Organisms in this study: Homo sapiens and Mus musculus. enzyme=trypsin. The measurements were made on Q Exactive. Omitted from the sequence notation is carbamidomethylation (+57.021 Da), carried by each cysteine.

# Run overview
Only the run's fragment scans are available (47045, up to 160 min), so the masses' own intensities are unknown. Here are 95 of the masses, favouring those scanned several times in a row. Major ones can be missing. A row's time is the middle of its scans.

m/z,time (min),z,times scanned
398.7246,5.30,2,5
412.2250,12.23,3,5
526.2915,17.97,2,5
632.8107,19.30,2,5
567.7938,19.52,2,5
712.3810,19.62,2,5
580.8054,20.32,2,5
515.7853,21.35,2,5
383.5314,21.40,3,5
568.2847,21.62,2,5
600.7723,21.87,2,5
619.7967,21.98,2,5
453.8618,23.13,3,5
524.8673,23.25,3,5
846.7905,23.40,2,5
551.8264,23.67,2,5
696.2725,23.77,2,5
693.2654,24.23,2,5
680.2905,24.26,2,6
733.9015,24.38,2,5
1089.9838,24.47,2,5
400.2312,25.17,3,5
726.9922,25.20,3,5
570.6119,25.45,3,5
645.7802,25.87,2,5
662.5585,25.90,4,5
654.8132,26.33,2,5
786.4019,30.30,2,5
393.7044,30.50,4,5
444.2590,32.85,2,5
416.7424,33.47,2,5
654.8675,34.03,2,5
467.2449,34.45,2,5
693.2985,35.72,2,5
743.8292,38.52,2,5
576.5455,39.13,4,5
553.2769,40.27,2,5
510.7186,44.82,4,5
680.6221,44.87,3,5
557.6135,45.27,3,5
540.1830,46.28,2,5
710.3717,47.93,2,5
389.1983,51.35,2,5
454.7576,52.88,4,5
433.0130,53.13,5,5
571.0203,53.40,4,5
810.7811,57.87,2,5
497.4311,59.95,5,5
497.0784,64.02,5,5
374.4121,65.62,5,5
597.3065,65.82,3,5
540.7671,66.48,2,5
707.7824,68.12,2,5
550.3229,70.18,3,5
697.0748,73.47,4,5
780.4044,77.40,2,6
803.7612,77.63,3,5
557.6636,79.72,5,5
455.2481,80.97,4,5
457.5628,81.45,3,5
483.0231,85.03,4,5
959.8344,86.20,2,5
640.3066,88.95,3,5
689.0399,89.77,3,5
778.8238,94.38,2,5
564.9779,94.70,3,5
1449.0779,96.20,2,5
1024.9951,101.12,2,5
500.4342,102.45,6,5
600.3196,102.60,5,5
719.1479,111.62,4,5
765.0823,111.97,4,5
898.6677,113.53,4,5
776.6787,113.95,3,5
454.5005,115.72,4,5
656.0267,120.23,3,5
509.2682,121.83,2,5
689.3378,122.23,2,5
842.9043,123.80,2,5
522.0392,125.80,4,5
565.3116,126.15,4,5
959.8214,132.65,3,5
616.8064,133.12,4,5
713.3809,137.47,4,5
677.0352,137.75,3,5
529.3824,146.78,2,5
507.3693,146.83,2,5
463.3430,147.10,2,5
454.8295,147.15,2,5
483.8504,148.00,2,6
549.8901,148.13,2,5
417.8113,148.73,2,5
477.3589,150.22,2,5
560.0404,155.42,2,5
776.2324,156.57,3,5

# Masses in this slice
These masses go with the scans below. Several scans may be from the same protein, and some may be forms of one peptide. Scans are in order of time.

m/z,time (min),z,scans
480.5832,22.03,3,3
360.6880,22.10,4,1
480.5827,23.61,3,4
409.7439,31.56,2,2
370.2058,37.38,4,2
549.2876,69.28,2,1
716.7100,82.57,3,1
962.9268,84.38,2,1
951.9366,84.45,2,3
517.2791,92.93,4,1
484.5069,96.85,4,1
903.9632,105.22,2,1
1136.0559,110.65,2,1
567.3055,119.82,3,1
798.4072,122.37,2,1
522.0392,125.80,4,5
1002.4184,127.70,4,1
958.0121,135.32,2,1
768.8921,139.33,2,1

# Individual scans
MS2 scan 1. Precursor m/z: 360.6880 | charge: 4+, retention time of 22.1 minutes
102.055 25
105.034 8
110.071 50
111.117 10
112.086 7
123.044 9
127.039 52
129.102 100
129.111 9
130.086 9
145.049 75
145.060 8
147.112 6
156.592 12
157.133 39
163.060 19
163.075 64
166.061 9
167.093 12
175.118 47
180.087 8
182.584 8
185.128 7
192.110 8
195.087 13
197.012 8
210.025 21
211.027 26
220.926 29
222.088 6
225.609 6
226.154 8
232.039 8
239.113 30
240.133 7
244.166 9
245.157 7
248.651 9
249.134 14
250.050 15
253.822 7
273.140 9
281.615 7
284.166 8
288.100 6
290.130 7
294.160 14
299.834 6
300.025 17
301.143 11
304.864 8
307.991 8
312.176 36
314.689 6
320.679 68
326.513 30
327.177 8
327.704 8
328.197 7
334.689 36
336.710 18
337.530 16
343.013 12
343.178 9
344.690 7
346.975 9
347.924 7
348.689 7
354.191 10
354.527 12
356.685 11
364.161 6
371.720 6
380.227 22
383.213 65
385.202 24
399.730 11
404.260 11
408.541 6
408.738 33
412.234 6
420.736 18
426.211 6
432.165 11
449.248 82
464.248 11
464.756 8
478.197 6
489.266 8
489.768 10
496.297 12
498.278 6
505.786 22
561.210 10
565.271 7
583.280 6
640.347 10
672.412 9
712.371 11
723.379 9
Annotation: 102.055: immonium E, 110.071: immonium H, 112.086: immonium R-NH3, 129.102: y(1)-H2O, 130.086: y(1)-NH3, 147.112: y(1), 182.584: b(3)-NH3++, 226.154: y(2)-H2O, 239.113: b(4)-H2O++, 244.166: y(2), 249.134: b(2)-NH3, 253.822: y(7)+++, 327.704: y(6)-H2O++, 328.197: y(6)-NH3++, 336.710: y(6)++, 364.161: b(3)-NH3, 371.720: y(7)-NH3++, 380.227: y(7)++, 399.730: y(8)-H2O++, 408.738: y(8)++, 464.248: y(9)-H2O++, 478.197: b(4)-NH3, 672.412: y(6)
Sequence: KHDNEGSGSKRPK
Match probability: 0.90

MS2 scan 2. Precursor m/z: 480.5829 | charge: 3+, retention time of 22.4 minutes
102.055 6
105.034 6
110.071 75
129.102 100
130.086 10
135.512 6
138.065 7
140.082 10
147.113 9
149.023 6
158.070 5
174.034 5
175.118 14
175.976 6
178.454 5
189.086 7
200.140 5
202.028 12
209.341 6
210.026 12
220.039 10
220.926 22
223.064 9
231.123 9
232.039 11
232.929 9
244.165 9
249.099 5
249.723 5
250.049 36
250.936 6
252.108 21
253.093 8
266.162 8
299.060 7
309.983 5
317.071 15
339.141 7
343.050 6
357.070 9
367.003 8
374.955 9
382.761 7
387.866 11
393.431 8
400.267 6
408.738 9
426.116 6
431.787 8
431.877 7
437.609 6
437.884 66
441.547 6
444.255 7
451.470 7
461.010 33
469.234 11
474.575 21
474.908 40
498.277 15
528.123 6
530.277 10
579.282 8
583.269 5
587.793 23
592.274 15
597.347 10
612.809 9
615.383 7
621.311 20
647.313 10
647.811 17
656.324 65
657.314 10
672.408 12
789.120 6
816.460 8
Same neutral mass as scan 1, at another charge and at about the same time. Recurring here: that scan's y(1), y(2), y(6) and y(8)++.
Annotation: 102.055: immonium E, 110.071: immonium H, 129.102: y(1)-H2O, 130.086: y(1)-NH3, 147.113: y(1), 244.165: y(2), 266.162: b(2), 400.267: y(3), 408.738: y(8)++, 437.884: y(12)+++, 474.575: precursor-H2O+++, 474.908: precursor-NH3+++, 530.277: y(10)++, 579.282: y(11)-NH3++, 587.793: y(11)++, 615.383: y(5), 647.313: b(12)++, 647.811: y(12)-NH3++, 656.324: y(12)++, 672.408: y(6), 816.460: y(8)
Sequence: KHDNEGSGSKRPK
Match probability: 0.99

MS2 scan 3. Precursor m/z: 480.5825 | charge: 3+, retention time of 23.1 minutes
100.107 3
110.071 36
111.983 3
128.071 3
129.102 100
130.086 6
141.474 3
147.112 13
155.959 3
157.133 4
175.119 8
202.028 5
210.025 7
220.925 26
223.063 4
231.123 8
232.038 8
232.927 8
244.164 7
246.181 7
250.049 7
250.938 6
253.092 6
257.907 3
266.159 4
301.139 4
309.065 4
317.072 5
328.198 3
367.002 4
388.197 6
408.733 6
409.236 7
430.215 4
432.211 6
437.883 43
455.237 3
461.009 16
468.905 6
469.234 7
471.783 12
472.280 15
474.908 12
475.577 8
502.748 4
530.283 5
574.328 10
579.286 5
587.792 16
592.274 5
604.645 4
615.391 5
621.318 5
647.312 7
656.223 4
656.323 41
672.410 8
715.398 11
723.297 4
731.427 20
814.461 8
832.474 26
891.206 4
Same precursor as scan 2. Recurring here: scan 2's y(2), y(5), y(6), y(8)++, y(10)++, y(11)++, y(12)++ and y(12)+++.
Annotation: 110.071: immonium H, 129.102: y(1)-H2O, 130.086: y(1)-NH3, 147.112: y(1), 244.164: y(2), 266.159: b(2), 328.198: y(6)-NH3++, 408.733: y(8)++, 437.883: y(12)+++, 474.908: precursor-NH3+++, 530.283: y(10)++, 579.286: y(11)-NH3++, 587.792: y(11)++, 615.391: y(5), 647.312: b(12)++, 656.323: y(12)++, 672.410: y(6)
Sequence: KHDNEGSGSKRPK
Match probability: 0.99

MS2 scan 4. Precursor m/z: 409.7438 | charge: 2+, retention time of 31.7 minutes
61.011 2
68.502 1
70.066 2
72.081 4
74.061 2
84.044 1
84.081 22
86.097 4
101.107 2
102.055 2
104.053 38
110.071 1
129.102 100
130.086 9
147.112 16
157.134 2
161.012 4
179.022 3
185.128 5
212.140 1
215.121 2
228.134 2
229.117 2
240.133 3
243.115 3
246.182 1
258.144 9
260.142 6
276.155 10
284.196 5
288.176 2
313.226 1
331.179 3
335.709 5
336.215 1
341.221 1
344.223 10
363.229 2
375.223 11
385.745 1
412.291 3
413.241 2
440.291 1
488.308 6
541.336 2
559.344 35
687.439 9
Annotation: 72.081: immonium V, 84.044: immonium E-H2O, 84.081: immonium K-NH3, 86.097: immonium L/I, 101.107: immonium K, 102.055: immonium E, 104.053: immonium M, 129.102: y(1)-H2O, 130.086: y(1)-NH3, 147.112: y(1), 157.134: internal-AI-CO, 185.128: internal-AI, 229.117: internal-VE, 243.115: b(2)-NH3, 258.144: y(2)-H2O, 260.142: b(2), 276.155: y(2), 284.196: internal-AIV, 331.179: b(3), 335.709: y(6)-NH3++, 344.223: y(6)++, 375.223: y(3), 412.291: internal-KAIV, 413.241: internal-AIVE, 488.308: y(4), 541.336: y(5)-H2O, 559.344: y(5), 687.439: y(6)
Sequence: MKAIVEK
Match probability: 0.99

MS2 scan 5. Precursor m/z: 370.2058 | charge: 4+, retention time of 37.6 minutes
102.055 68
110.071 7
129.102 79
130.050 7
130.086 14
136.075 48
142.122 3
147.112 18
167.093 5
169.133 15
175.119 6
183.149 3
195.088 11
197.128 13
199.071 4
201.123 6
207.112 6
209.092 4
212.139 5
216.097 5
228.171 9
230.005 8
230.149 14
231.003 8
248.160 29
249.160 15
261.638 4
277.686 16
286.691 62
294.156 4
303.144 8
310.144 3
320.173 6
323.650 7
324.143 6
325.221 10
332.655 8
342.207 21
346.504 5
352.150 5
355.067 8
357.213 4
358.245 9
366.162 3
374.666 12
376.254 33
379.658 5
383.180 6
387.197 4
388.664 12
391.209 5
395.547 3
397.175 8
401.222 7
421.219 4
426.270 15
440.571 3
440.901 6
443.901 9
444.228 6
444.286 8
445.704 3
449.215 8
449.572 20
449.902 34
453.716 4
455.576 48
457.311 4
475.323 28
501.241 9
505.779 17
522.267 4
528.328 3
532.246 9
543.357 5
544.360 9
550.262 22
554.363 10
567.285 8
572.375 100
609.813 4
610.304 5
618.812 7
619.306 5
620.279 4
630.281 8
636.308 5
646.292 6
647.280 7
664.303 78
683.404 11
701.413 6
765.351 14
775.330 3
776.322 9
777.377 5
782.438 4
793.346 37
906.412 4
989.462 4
Annotation: 102.055: immonium E, 129.102: y(1)-H2O, 130.086: y(1)-NH3, 136.075: immonium Y, 147.112: y(1), 230.149: y(2)-H2O, 248.160: y(2), 249.160: a(2), 277.686: y(5)-H2O++, 286.691: y(5)++, 325.221: internal-PVK, 342.207: y(6)-H2O++, 358.245: y(3)-H2O, 376.254: y(3), 387.197: internal-RET, 401.222: y(10)+++, 426.270: internal-PVKT, 449.215: internal-YRE, 453.716: b(7)++, 455.576: y(11)+++, 457.311: y(4)-H2O, 475.323: y(4), 501.241: internal-RETN, 550.262: internal-YRET, 554.363: y(5)-H2O, 572.375: y(5), 683.404: y(6)-H2O, 701.413: y(6)
Sequence: LYRETNEPVKTK
Match probability: 0.99

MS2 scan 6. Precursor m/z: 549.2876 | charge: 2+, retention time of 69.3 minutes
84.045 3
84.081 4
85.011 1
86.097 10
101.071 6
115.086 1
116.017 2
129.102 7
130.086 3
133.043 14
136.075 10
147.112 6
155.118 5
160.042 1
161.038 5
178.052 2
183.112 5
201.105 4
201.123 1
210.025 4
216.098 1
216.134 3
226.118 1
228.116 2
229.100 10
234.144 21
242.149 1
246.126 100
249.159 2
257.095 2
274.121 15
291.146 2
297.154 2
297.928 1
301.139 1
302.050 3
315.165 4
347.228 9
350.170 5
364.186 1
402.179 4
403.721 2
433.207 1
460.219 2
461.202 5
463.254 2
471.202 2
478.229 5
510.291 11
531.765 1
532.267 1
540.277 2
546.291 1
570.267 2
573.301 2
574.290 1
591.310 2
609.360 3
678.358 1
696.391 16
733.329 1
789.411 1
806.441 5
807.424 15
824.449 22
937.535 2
Annotation: 84.045: immonium Q-NH3, 84.081: immonium K-NH3, 86.097: immonium L/I, 101.071: immonium Q, 129.102: y(1)-H2O, 130.086: y(1)-NH3, 133.043: a(1), 136.075: immonium Y, 147.112: y(1), 183.112: internal-IS-H2O, 201.123: internal-IS, 216.098: internal-QS, 216.134: y(2)-H2O, 234.144: y(2), 242.149: internal-IQ, 246.126: a(2), 274.121: b(2), 297.154: internal-QSV-H2O, 315.165: internal-QSV, 347.228: y(3), 350.170: internal-SVY, 364.186: internal-YIS, 402.179: b(3), 403.721: y(7)-H2O++, 463.254: internal-SVYI, 471.202: b(4)-H2O, 478.229: internal-QSVY, 510.291: y(4), 540.277: precursor-H2O++, 570.267: b(5)-H2O, 609.360: y(5), 696.391: y(6), 733.329: b(6)-H2O, 806.441: y(7)-H2O, 807.424: y(7)-NH3, 824.449: y(7), 937.535: y(8)
Sequence: CIQSVYISK
Match probability: 0.99

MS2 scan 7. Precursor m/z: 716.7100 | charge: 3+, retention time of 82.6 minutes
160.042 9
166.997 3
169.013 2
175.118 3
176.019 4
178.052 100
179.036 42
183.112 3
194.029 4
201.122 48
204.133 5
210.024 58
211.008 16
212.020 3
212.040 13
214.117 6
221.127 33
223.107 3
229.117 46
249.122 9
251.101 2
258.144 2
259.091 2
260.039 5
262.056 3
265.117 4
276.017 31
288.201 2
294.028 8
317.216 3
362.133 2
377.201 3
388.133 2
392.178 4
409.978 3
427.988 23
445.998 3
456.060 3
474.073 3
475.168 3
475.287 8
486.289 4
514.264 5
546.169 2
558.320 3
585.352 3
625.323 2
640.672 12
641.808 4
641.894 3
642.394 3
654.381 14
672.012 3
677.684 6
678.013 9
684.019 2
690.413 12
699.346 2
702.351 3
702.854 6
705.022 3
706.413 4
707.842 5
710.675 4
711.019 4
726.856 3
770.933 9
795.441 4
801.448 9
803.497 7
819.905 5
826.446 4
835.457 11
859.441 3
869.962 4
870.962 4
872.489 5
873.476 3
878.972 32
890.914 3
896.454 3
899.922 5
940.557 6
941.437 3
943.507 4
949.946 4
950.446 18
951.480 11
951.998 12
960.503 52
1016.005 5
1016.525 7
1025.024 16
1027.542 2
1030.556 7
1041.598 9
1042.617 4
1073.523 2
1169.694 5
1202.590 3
Annotation: 201.122: a(2), 204.133: y(2), 229.117: b(2), 317.216: y(3), 388.133: internal-EEE, 392.178: b(3), 475.168: internal-SEEE, 475.287: y(5), 585.352: y(11)++, 640.672: y(17)+++, 641.894: y(12)++, 642.394: y(12)++ M+1, 690.413: y(7), 706.413: y(13)++, 770.933: y(14)++, 803.497: y(8), 826.446: y(15)-H2O++, 835.457: y(15)++, 869.962: y(16)-H2O++, 878.972: y(16)++, 940.557: y(9), 951.998: y(17)-NH3++, 960.503: y(17)++, 1025.024: y(18)++, 1041.598: y(10), 1169.694: y(11)
Sequence: VEYSEEELKTHISKGTLGK
Match probability: 0.99

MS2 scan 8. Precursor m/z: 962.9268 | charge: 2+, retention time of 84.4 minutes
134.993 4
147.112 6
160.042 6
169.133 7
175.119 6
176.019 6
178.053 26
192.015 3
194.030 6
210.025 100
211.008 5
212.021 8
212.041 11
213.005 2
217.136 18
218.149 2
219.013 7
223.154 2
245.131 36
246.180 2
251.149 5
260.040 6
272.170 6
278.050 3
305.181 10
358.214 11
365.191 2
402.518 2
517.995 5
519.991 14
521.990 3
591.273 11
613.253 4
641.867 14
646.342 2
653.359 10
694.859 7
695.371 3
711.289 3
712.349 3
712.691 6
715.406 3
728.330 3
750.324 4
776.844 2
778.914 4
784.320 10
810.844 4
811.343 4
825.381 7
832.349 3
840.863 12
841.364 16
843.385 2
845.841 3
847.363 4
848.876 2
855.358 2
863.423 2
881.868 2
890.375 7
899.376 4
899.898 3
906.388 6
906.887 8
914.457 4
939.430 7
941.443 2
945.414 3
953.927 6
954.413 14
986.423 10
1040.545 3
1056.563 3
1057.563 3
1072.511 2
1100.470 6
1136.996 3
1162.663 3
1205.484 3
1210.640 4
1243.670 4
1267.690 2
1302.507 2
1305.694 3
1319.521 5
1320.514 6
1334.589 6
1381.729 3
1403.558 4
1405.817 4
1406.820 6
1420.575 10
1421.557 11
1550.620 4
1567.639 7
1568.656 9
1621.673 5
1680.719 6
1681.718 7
Annotation: 147.112: y(1), 217.136: a(2), 218.149: y(2), 245.131: b(2), 305.181: y(3), 358.214: b(3), 591.273: y(6), 728.330: y(7), 784.320: y(14)++, 810.844: b(14)++, 811.343: b(14)++ M+1, 825.381: y(8), 832.349: y(15)-NH3++, 840.863: y(15)++, 841.364: y(15)++ M+1, 845.841: b(15)-NH3++, 906.388: y(16)++, 906.887: y(16)++ M+1, 939.430: y(9), 953.927: precursor-H2O++, 954.413: precursor-NH3++, 986.423: b(8), 1100.470: b(9), 1205.484: y(11), 1302.507: y(12)-NH3, 1319.521: y(12), 1320.514: y(12) M+1, 1334.589: b(11), 1403.558: y(13)-NH3, 1420.575: y(13), 1550.620: y(14)-NH3, 1567.639: y(14), 1680.719: y(15), 1681.718: y(15) M+1
Sequence: IMLFTNEDNPHGNDSAK with a sodium ion in place of a proton (+21.982 Da); the site is not settled
Match probability: 0.90

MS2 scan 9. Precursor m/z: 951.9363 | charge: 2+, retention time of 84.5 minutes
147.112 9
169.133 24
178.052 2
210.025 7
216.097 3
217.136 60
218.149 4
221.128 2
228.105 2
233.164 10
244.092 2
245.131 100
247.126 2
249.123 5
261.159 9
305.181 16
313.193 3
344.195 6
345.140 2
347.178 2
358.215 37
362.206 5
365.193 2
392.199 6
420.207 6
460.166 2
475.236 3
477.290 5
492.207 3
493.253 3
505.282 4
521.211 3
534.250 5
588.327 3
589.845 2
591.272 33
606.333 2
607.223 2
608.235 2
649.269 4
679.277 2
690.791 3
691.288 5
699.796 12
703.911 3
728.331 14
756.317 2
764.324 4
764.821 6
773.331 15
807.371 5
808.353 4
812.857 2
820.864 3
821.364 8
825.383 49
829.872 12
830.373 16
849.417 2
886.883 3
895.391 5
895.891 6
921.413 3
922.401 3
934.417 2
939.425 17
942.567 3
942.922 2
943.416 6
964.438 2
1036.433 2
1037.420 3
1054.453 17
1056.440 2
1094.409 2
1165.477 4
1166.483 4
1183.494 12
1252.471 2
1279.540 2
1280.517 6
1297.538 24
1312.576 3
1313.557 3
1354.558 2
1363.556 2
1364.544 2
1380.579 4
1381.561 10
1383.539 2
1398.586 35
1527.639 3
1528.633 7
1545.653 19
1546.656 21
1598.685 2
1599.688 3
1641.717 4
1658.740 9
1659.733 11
Compared with scan 8, this peptide measures about 21.98 Da lighter. Shared peaks include scan 8's b(3), y(1), y(2), y(3), y(6), y(7), y(8) and y(9). Moved by the same mass: scan 8's b(8) to 964.438, y(11) to 1183.494, y(12) to 1297.538, y(13) to 1398.586, y(14) to 1545.653.
Annotation: 147.112: y(1), 216.097: internal-TN, 217.136: a(2), 218.149: y(2), 221.128: internal-FT-CO, 233.164: internal-LF-CO, 244.092: internal-NE, 245.131: b(2), 249.123: internal-FT, 261.159: internal-LF, 305.181: y(3), 344.195: internal-LFT-H2O, 345.140: internal-TNE, 358.215: b(3), 362.206: internal-LFT, 392.199: internal-MLF, 420.207: y(4), 460.166: internal-TNED, 477.290: a(4), 492.207: internal-FTNE, 505.282: b(4), 521.211: internal-PHGND, 534.250: y(5), 591.272: y(6), 606.333: b(5), 649.269: y(12)++, 690.791: y(13)-H2O++, 691.288: y(13)-NH3++, 699.796: y(13)++, 728.331: y(7), 764.324: y(14)-H2O++, 764.821: y(14)-NH3++, 773.331: y(14)++, 807.371: y(8)-H2O, 808.353: y(8)-NH3, 820.864: y(15)-H2O++, 821.364: y(15)-NH3++, 825.383: y(8), 829.872: y(15)++, 830.373: y(15)++ M+1, 849.417: b(7), 886.883: y(16)-NH3++, 895.391: y(16)++, 895.891: y(16)++ M+1, 921.413: y(9)-H2O, 922.401: y(9)-NH3, 939.425: y(9), 942.922: precursor-H2O++, 943.416: precursor-NH3++, 964.438: b(8), 1036.433: y(10)-H2O, 1037.420: y(10)-NH3, 1054.453: y(10), 1165.477: y(11)-H2O, 1166.483: y(11)-H2O M+1, 1183.494: y(11), 1280.517: y(12)-NH3, 1297.538: y(12), 1380.579: y(13)-H2O, 1381.561: y(13)-NH3, 1398.586: y(13), 1527.639: y(14)-H2O, 1528.633: y(14)-NH3, 1545.653: y(14), 1546.656: y(14) M+1, 1598.685: b(14), 1599.688: b(14) M+1, 1641.717: y(15)-NH3, 1658.740: y(15), 1659.733: y(15) M+1
Sequence: IMLFTNEDNPHGNDSAK
Match probability: 0.99

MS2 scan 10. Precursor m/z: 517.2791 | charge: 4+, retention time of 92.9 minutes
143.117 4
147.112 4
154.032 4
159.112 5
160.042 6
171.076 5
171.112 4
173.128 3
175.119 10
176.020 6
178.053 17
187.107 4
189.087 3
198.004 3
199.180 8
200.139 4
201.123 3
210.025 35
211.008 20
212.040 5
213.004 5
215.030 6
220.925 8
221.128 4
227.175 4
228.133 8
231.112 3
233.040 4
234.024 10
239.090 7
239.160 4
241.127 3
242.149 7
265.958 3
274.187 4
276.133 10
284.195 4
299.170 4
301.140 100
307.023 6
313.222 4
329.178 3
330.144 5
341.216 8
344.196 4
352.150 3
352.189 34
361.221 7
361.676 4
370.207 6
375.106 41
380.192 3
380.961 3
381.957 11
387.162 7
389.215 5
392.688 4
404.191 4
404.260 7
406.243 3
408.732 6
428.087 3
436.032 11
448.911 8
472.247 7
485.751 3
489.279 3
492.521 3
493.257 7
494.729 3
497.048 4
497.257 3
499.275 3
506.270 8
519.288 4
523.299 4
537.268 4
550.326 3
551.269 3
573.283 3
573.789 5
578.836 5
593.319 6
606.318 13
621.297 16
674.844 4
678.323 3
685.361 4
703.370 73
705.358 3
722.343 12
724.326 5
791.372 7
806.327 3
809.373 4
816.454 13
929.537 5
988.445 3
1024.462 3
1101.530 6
Annotation: 175.119: y(1), 228.133: internal-GGL, 241.127: b(2)-NH3, 284.195: internal-GLL, 329.178: internal-TGGL, 341.216: internal-GGLL, 352.189: y(6)++, 361.676: b(6)++, 404.260: y(3), 408.732: y(7)++, 506.270: b(4), 519.288: y(4), 550.326: y(10)++, 578.836: y(11)++, 606.318: y(5), 621.297: b(5), 685.361: y(6)-H2O, 703.370: y(6), 722.343: b(6), 791.372: b(7)-H2O, 809.373: b(7), 816.454: y(7), 929.537: y(8), 1024.462: b(10)
Sequence: TRTFN(deam)TSTGGLLLPSDTKR
Match probability: 0.99

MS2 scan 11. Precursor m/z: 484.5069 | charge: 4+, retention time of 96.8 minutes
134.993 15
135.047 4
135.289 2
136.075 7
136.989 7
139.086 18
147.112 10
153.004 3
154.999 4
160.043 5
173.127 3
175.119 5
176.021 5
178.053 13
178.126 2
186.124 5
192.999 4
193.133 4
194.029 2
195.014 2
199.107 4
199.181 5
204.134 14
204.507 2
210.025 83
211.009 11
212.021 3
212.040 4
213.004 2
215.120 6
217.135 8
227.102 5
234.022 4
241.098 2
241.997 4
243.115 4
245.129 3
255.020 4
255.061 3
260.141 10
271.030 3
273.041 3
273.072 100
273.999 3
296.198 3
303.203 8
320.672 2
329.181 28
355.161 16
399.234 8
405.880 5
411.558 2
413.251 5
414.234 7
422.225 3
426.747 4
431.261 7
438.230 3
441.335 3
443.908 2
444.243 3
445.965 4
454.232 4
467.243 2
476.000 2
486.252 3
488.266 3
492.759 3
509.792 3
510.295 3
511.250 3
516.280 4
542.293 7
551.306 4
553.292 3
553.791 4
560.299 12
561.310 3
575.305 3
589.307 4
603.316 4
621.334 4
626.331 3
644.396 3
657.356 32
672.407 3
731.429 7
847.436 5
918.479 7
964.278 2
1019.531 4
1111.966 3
Annotation: 147.112: y(1), 186.124: y(2)-H2O, 204.134: y(2), 243.115: b(2)-NH3, 260.141: b(2), 303.203: y(3), 320.672: y(6)-NH3++, 329.181: y(6)++, 355.161: internal-PEQ, 413.251: y(4)-H2O, 414.234: y(4)-NH3, 431.261: y(4), 444.243: y(12)+++, 454.232: internal-PEQV, 486.252: b(4)-H2O, 488.266: b(8)++, 511.250: internal-PEQVG, 542.293: y(5)-H2O, 553.791: b(9)++, 560.299: y(5), 589.307: b(10)++, 603.316: internal-PFTEK, 657.356: y(6)
Sequence: KMPFTEKIMATPEQVGK
Match probability: 0.99

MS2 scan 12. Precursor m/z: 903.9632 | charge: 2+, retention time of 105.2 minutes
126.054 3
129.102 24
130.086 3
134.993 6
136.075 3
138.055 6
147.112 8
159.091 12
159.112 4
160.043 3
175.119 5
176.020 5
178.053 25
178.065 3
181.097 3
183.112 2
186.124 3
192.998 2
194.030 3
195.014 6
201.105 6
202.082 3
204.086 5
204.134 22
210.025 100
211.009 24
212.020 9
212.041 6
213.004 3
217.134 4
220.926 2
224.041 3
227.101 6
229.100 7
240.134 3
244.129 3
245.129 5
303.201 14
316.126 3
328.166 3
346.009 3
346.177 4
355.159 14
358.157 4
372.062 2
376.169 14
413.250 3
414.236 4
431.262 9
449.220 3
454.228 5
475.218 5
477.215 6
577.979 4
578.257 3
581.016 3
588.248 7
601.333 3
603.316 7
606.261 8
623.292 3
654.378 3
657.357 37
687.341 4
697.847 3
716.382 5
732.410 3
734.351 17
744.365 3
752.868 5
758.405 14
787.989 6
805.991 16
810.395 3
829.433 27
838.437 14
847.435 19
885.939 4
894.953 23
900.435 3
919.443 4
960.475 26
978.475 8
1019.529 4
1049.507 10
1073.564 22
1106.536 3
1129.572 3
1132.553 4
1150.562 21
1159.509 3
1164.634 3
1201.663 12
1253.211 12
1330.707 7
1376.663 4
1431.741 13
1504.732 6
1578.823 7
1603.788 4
Compared with scan 11, the neutral mass is about 128.09 Da lighter. Shared peaks include scan 11's y(1), y(2), y(3), y(4) and y(6).
Annotation: 129.102: y(1)-H2O, 130.086: y(1)-NH3, 147.112: y(1), 186.124: y(2)-H2O, 201.105: a(2), 204.134: y(2), 217.134: internal-PF-CO, 227.101: internal-PE, 229.100: b(2), 245.129: internal-PF, 303.201: y(3), 328.166: internal-PFT-H2O, 346.177: internal-PFT, 355.159: internal-PEQ, 358.157: b(3)-H2O, 376.169: b(3), 413.250: y(4)-H2O, 414.236: y(4)-NH3, 431.262: y(4), 449.220: a(4), 454.228: internal-PEQV, 475.218: internal-PFTE, 477.215: b(4), 588.248: b(5)-H2O, 601.333: y(11)++, 603.316: internal-PFTEK, 606.261: b(5), 657.357: y(6), 716.382: y(13)++, 734.351: b(6), 752.868: b(13)++, 758.405: y(7), 829.433: y(8), 838.437: y(15)++, 847.435: b(7), 894.953: precursor-H2O++, 960.475: y(9), 978.475: b(8), 1049.507: b(9), 1073.564: y(10), 1132.553: b(10)-H2O, 1150.562: b(10), 1201.663: y(11), 1330.707: y(12), 1376.663: b(12), 1431.741: y(13), 1504.732: b(13), 1578.823: y(14), 1603.788: b(14)
Sequence: MPFTEKIMATPEQVGK
Match probability: 0.99

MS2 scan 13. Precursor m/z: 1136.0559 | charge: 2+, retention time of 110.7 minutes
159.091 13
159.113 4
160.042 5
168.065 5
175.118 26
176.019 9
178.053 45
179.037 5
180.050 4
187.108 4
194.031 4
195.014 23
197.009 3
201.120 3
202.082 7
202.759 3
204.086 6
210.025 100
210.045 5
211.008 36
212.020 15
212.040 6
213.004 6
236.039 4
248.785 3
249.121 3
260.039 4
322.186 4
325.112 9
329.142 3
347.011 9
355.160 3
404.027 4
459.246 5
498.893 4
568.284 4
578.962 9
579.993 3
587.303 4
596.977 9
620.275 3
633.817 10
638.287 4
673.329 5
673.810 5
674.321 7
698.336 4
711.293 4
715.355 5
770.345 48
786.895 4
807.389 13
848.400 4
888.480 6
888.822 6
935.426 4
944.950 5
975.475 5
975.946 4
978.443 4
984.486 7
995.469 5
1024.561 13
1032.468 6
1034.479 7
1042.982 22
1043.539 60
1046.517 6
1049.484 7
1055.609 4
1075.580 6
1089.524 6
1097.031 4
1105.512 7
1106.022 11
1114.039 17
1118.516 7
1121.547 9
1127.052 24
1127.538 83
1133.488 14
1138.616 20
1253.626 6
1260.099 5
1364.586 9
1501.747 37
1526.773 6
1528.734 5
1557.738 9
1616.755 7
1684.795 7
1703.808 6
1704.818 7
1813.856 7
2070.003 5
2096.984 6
Annotation: 175.118: y(1), 249.121: b(2), 322.186: y(2), 459.246: y(3), 568.284: b(4), 587.303: y(4), 638.287: b(5)-NH3, 698.336: y(5)-NH3, 715.355: y(5), 770.345: b(6), 975.475: b(16)++, 1024.561: y(8), 1127.052: precursor-H2O++, 1127.538: precursor-NH3++, 1133.488: b(9), 1138.616: y(9), 1501.747: y(12), 1616.755: y(13), 1684.795: b(14), 1703.808: y(14), 1704.818: y(14) M+1, 2096.984: b(17)
Sequence: FTYRSDSFENPVLQQHFR
Match probability: 0.99

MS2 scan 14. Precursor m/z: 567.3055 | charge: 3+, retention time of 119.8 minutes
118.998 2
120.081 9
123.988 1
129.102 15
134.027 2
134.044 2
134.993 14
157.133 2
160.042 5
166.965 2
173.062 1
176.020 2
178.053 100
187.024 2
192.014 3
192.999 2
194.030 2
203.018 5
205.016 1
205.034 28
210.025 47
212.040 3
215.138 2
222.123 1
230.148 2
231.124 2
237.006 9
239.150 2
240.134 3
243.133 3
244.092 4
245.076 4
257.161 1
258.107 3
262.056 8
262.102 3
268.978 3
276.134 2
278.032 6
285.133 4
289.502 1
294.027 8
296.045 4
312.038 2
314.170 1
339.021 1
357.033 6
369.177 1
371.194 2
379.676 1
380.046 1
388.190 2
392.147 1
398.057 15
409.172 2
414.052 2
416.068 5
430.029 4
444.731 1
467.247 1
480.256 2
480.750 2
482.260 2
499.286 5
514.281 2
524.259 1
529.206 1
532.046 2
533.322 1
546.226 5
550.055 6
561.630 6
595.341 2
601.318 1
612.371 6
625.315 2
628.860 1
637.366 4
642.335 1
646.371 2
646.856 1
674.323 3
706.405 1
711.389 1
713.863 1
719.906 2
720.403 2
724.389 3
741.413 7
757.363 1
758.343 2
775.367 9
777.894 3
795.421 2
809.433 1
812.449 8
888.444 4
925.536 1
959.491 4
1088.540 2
Annotation: 120.081: b(2)-H2O++, 134.044: y(1), 239.150: b(2)-H2O, 240.134: b(2)-NH3, 244.092: y(2)-H2O, 245.076: y(2)-NH3, 257.161: b(2), 262.102: y(2), 314.170: internal-LEA, 369.177: b(3)-NH3, 371.194: internal-QEL, 379.676: y(6)-NH3++, 388.190: y(6)++, 392.147: y(3)-NH3, 409.172: y(3), 444.731: y(7)++, 480.256: y(8)++, 482.260: b(4)-NH3, 499.286: b(4), 529.206: y(4)-NH3, 546.226: y(4), 561.630: precursor-NH3+++, 595.341: b(5)-NH3, 601.318: y(10)++, 612.371: b(5), 637.366: b(11)-H2O++, 646.371: b(11)++, 674.323: y(5), 711.389: b(12)-NH3++, 713.863: y(12)-NH3++, 719.906: b(12)++, 720.403: b(12)++ M+1, 724.389: b(6)-NH3, 741.413: b(6), 757.363: y(6)-H2O, 758.343: y(6)-NH3, 775.367: y(6), 777.894: y(13)-NH3++, 795.421: b(7)-NH3, 812.449: b(7), 925.536: b(8), 959.491: y(8), 1088.540: y(9)
Sequence: KQELLEALTKHFQD
Match probability: 0.99

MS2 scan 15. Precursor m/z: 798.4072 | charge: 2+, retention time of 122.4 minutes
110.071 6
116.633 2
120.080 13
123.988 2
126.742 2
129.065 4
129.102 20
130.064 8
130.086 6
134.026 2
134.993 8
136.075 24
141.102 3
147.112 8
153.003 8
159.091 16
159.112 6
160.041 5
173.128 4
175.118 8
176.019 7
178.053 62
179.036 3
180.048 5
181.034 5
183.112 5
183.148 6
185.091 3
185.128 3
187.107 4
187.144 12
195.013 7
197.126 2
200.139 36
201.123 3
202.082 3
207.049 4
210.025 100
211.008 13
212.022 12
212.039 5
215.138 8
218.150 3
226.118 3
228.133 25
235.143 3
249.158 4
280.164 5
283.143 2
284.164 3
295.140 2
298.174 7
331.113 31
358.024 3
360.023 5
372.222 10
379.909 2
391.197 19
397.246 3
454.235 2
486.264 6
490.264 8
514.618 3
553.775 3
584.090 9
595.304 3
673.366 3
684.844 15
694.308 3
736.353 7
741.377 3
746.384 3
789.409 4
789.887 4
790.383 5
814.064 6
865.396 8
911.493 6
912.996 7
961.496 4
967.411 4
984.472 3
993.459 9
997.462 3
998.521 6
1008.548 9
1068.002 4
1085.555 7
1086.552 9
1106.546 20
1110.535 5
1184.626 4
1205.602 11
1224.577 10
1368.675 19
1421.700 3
Annotation: 129.102: y(1)-H2O, 130.086: y(1)-NH3, 136.075: immonium Y, 147.112: y(1), 200.139: a(2), 201.123: y(2)-NH3, 218.150: y(2), 226.118: internal-PGA, 228.133: b(2), 372.222: y(4), 391.197: b(3), 486.264: y(5), 490.264: b(4), 553.775: y(10)++, 684.844: y(12)++, 736.353: y(7), 741.377: y(13)++, 789.409: precursor-H2O++, 789.887: precursor-NH3++, 790.383: precursor-NH3++ M+1, 865.396: y(8), 993.459: y(9), 1106.546: y(10), 1110.535: b(9), 1205.602: y(11), 1224.577: b(10), 1368.675: y(12)
Sequence: NIYVLQELDNPGAK + a sodium ion in place of a proton (+21.982 Da) (site open)
Match probability: 0.90

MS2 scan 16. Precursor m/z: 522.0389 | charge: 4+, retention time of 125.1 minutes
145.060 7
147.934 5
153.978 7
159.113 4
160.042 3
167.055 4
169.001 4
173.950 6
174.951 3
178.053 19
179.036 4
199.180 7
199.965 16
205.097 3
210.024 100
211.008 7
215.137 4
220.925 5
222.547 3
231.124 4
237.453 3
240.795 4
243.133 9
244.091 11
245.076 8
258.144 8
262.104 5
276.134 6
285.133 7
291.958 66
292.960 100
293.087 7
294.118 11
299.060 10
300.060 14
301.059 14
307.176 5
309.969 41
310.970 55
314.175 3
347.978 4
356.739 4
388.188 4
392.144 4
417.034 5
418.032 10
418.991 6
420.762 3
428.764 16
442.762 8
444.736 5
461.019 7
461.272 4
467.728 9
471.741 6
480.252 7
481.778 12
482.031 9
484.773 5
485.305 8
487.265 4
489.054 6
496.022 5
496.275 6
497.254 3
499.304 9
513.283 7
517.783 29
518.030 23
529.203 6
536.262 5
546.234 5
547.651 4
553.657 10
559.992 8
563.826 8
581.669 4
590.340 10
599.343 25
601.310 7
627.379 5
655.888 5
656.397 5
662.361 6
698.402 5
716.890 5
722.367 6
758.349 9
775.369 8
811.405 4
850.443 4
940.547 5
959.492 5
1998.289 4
Relative to scan 14, the neutral mass is about 385.23 Da heavier. The peaks in common include scan 14's y(2), y(4), y(6), y(6)++, y(7)++, y(8), y(8)++ and y(10)++.
Annotation: 145.060: b(2), 244.091: y(2)-H2O, 245.076: y(2)-NH3, 258.144: b(3), 262.104: y(2), 388.188: y(6)++, 392.144: y(3)-NH3, 442.762: b(8)++, 444.736: y(7)++, 471.741: y(8)-NH3++, 480.252: y(8)++, 499.304: b(9)++, 517.783: precursor-NH3++++, 518.030: precursor-NH3++++ M+1, 529.203: y(4)-NH3, 536.262: y(9)-NH3++, 546.234: y(4), 563.826: b(10)++, 590.340: b(11)-H2O++, 599.343: b(11)++, 601.310: y(10)++, 655.888: b(12)++, 722.367: y(12)++, 758.349: y(6)-NH3, 775.369: y(6), 850.443: y(14)++, 959.492: y(8)
Sequence: SGLKKQELLEALTKHFQD
Match probability: 0.99

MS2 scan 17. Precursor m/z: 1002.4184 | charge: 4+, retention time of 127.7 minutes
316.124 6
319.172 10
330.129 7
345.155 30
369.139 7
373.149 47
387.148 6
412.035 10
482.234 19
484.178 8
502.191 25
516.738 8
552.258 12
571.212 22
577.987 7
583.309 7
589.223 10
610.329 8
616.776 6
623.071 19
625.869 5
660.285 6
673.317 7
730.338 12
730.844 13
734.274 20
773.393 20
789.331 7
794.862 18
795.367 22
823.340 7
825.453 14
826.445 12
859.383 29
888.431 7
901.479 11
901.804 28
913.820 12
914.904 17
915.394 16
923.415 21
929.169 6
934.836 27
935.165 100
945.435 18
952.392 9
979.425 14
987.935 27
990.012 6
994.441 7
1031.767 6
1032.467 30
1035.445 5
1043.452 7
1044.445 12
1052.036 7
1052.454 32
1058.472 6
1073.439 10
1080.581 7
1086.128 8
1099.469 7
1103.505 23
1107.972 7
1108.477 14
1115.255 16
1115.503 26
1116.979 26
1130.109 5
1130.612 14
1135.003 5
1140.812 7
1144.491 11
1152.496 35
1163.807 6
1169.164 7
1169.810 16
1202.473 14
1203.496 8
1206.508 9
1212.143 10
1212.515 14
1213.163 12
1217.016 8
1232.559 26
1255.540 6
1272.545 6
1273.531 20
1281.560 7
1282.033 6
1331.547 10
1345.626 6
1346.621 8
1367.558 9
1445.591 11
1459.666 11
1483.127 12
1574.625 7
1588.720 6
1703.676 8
Annotation: 319.172: y(3), 330.129: internal-EEA, 345.155: a(3), 369.139: internal-EEQ-H2O, 373.149: b(3), 387.148: internal-EEQ, 482.234: y(4), 484.178: b(4)-H2O, 502.191: b(4), 516.738: y(9)++, 552.258: y(10)++, 571.212: b(5)-H2O, 589.223: b(5), 610.329: y(5), 616.776: y(11)++, 673.317: y(12)++, 730.338: y(13)++, 730.844: y(13)++ M+1, 734.274: b(6)-H2O, 773.393: y(6), 794.862: y(14)++, 795.367: y(14)++ M+1, 859.383: y(15)++, 914.904: y(16)-NH3++, 923.415: y(16)++, 945.435: y(8), 979.425: y(17)-NH3++, 987.935: y(17)++, 1032.467: y(9), 1043.452: b(8), 1052.454: y(18)++, 1103.505: y(10), 1107.972: y(19)-H2O++, 1108.477: y(19)-NH3++, 1116.979: y(19)++, 1144.491: b(9), 1152.496: y(20)++, 1169.164: y(30)+++, 1217.016: y(21)++, 1232.559: y(11), 1272.545: y(22)-H2O++, 1273.531: b(10), 1345.626: y(12), 1346.621: y(12) M+1, 1367.558: y(24)++, 1445.591: b(12), 1459.666: y(13), 1574.625: b(13), 1588.720: y(14), 1703.676: b(14)
Sequence: (ac)-SGWESYYKTEGDEEAEEEQEENLEASGDYKYSGR
Match probability: 0.85
Competing matches: other 0.15

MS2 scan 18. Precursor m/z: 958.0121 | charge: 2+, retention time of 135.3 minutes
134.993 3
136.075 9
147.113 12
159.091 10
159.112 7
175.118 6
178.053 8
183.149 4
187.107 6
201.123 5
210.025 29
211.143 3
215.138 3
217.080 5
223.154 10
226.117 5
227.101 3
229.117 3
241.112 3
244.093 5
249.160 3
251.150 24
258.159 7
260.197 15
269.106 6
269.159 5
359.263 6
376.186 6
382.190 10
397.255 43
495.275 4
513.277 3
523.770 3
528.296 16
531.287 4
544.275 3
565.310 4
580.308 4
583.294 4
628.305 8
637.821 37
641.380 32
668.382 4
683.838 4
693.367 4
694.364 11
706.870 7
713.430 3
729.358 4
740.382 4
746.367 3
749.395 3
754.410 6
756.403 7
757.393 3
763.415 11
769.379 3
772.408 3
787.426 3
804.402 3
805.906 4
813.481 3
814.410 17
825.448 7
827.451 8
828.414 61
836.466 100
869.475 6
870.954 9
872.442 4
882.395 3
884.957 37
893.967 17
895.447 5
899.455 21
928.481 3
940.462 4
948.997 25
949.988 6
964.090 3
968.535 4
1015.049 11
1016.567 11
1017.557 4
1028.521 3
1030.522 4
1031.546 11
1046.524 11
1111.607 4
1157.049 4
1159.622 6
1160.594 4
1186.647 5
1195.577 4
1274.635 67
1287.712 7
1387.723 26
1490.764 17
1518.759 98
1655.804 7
Annotation: 147.113: y(1), 201.123: internal-DL-CO, 217.080: internal-DT, 223.154: internal-HL-CO, 229.117: internal-DL, 241.112: internal-MH-CO, 244.093: b(3), 251.150: internal-HL, 260.197: y(2), 269.106: internal-MH, 376.186: internal-FLD, 382.190: internal-LMH, 397.255: y(3), 495.275: internal-LMHL, 513.277: b(5), 523.770: b(10)++, 528.296: y(4), 580.308: b(11)++, 628.305: b(6), 637.821: b(12)++, 641.380: y(5), 693.367: y(12)-NH3++, 694.364: b(13)++, 729.358: b(7), 756.403: y(6), 827.451: y(14)-H2O++, 828.414: b(15)++, 836.466: y(14)++, 884.957: b(16)++, 899.455: b(9), 948.997: precursor-H2O++, 1016.567: y(8), 1028.521: b(10)-H2O, 1046.524: b(10), 1159.622: b(11), 1274.635: b(12), 1287.712: y(11), 1387.723: b(13), 1490.764: a(14), 1518.759: b(14), 1655.804: b(15)
Sequence: AGDLRDTGIFLDLMHLK
Match probability: 0.99

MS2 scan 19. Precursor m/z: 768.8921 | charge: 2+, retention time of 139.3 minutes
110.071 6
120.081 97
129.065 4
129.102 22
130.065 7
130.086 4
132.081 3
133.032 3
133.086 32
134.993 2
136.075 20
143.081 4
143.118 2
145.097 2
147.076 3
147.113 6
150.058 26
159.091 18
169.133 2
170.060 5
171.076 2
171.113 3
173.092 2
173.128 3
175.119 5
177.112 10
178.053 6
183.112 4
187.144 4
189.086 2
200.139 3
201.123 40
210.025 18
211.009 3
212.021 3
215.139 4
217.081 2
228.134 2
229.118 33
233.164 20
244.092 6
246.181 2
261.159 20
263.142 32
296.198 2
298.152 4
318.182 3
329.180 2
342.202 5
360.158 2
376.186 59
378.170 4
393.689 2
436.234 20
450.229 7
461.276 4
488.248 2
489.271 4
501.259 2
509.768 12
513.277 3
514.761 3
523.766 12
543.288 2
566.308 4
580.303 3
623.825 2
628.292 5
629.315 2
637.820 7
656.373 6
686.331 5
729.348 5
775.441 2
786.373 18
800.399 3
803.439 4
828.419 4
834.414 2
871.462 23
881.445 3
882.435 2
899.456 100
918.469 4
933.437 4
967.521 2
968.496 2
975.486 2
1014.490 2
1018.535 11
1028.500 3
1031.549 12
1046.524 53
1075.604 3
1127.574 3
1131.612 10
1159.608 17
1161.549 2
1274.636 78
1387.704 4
Against scan 18, this peptide measures about 378.24 Da lighter. Recurring here: that scan's b(7), b(9), b(10), b(10)++, b(11), b(11)++, b(12) and b(12)++. Shifted by that mass: scan 18's y(4) to 150.058 (y(1) here), y(5) to 263.142 (y(2) here), y(6) to 378.170 (y(3) here).
Annotation: 120.081: immonium F, 129.065: b(2), 143.118: internal-GI-CO, 150.058: y(1), 171.113: internal-GI, 189.086: internal-DT-CO, 201.123: internal-DL-CO, 217.081: internal-DT, 229.118: internal-DL, 233.164: internal-IF-CO, 244.092: b(3), 261.159: internal-IF, 263.142: y(2), 318.182: internal-GIF, 342.202: internal-LDL, 360.158: y(3)-H2O, 376.186: internal-FLD, 378.170: y(3), 393.689: b(8)++, 450.229: b(9)++, 489.271: internal-IFLD, 513.277: b(5), 514.761: b(10)-H2O++, 523.766: b(10)++, 580.303: b(11)++, 637.820: b(12)++, 729.348: b(7), 786.373: b(8), 871.462: a(9), 881.445: b(9)-H2O, 882.435: b(9)-NH3, 899.456: b(9), 1018.535: a(10), 1046.524: b(10), 1131.612: a(11), 1159.608: b(11), 1274.636: b(12)
Sequence: AGDLRDTGIFLDLM
Match probability: 0.99

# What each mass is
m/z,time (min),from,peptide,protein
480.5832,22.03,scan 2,KHDNEGSGSKRPK,XRCC6
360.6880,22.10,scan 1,KHDNEGSGSKRPK,XRCC6
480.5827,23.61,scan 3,KHDNEGSGSKRPK,XRCC6
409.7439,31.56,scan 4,MKAIVEK,XRCC6
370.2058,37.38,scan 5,LYRETNEPVKTK,XRCC6
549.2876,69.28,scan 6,CIQSVYISK,XRCC6
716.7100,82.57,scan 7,VEYSEEELKTHISKGTLGK,XRCC6
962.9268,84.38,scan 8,IMLFTNEDNPHGNDSAK with a sodium ion in place of a proton (+21.982 Da); the site is not settled,XRCC6
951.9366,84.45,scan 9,IMLFTNEDNPHGNDSAK,XRCC6
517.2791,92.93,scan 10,TRTFN(deam)TSTGGLLLPSDTKR,XRCC6
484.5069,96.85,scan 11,KMPFTEKIMATPEQVGK,XRCC6
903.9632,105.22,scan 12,MPFTEKIMATPEQVGK,XRCC6
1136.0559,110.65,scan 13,FTYRSDSFENPVLQQHFR,XRCC6
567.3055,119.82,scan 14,KQELLEALTKHFQD,XRCC6
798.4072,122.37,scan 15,"NIYVLQELDNPGAK and a sodium ion in place of a proton (+21.982 Da), position not fixed by the fragments",XRCC6
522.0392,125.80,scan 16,SGLKKQELLEALTKHFQD,XRCC6
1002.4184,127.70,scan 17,(ac)-SGWESYYKTEGDEEAEEEQEENLEASGDYKYSGR,XRCC6
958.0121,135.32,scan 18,AGDLRDTGIFLDLMHLK,XRCC6
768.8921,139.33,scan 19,AGDLRDTGIFLDLM,XRCC6

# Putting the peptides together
- Scans 1, 2, 3, 4, 5, 6, 7, 8, 9, 10, 11, 12, 13, 14, 15, 16, 17, 18 and 19: 16 peptides of X-ray repair cross-complementing protein 6 (XRCC6, P12956). These scans cover residues 2-35, 66-74, 101-114, 166-182, 190-206, 288-318, 445-468, 471-488, 544-575 and 592-609 of its 609 residues.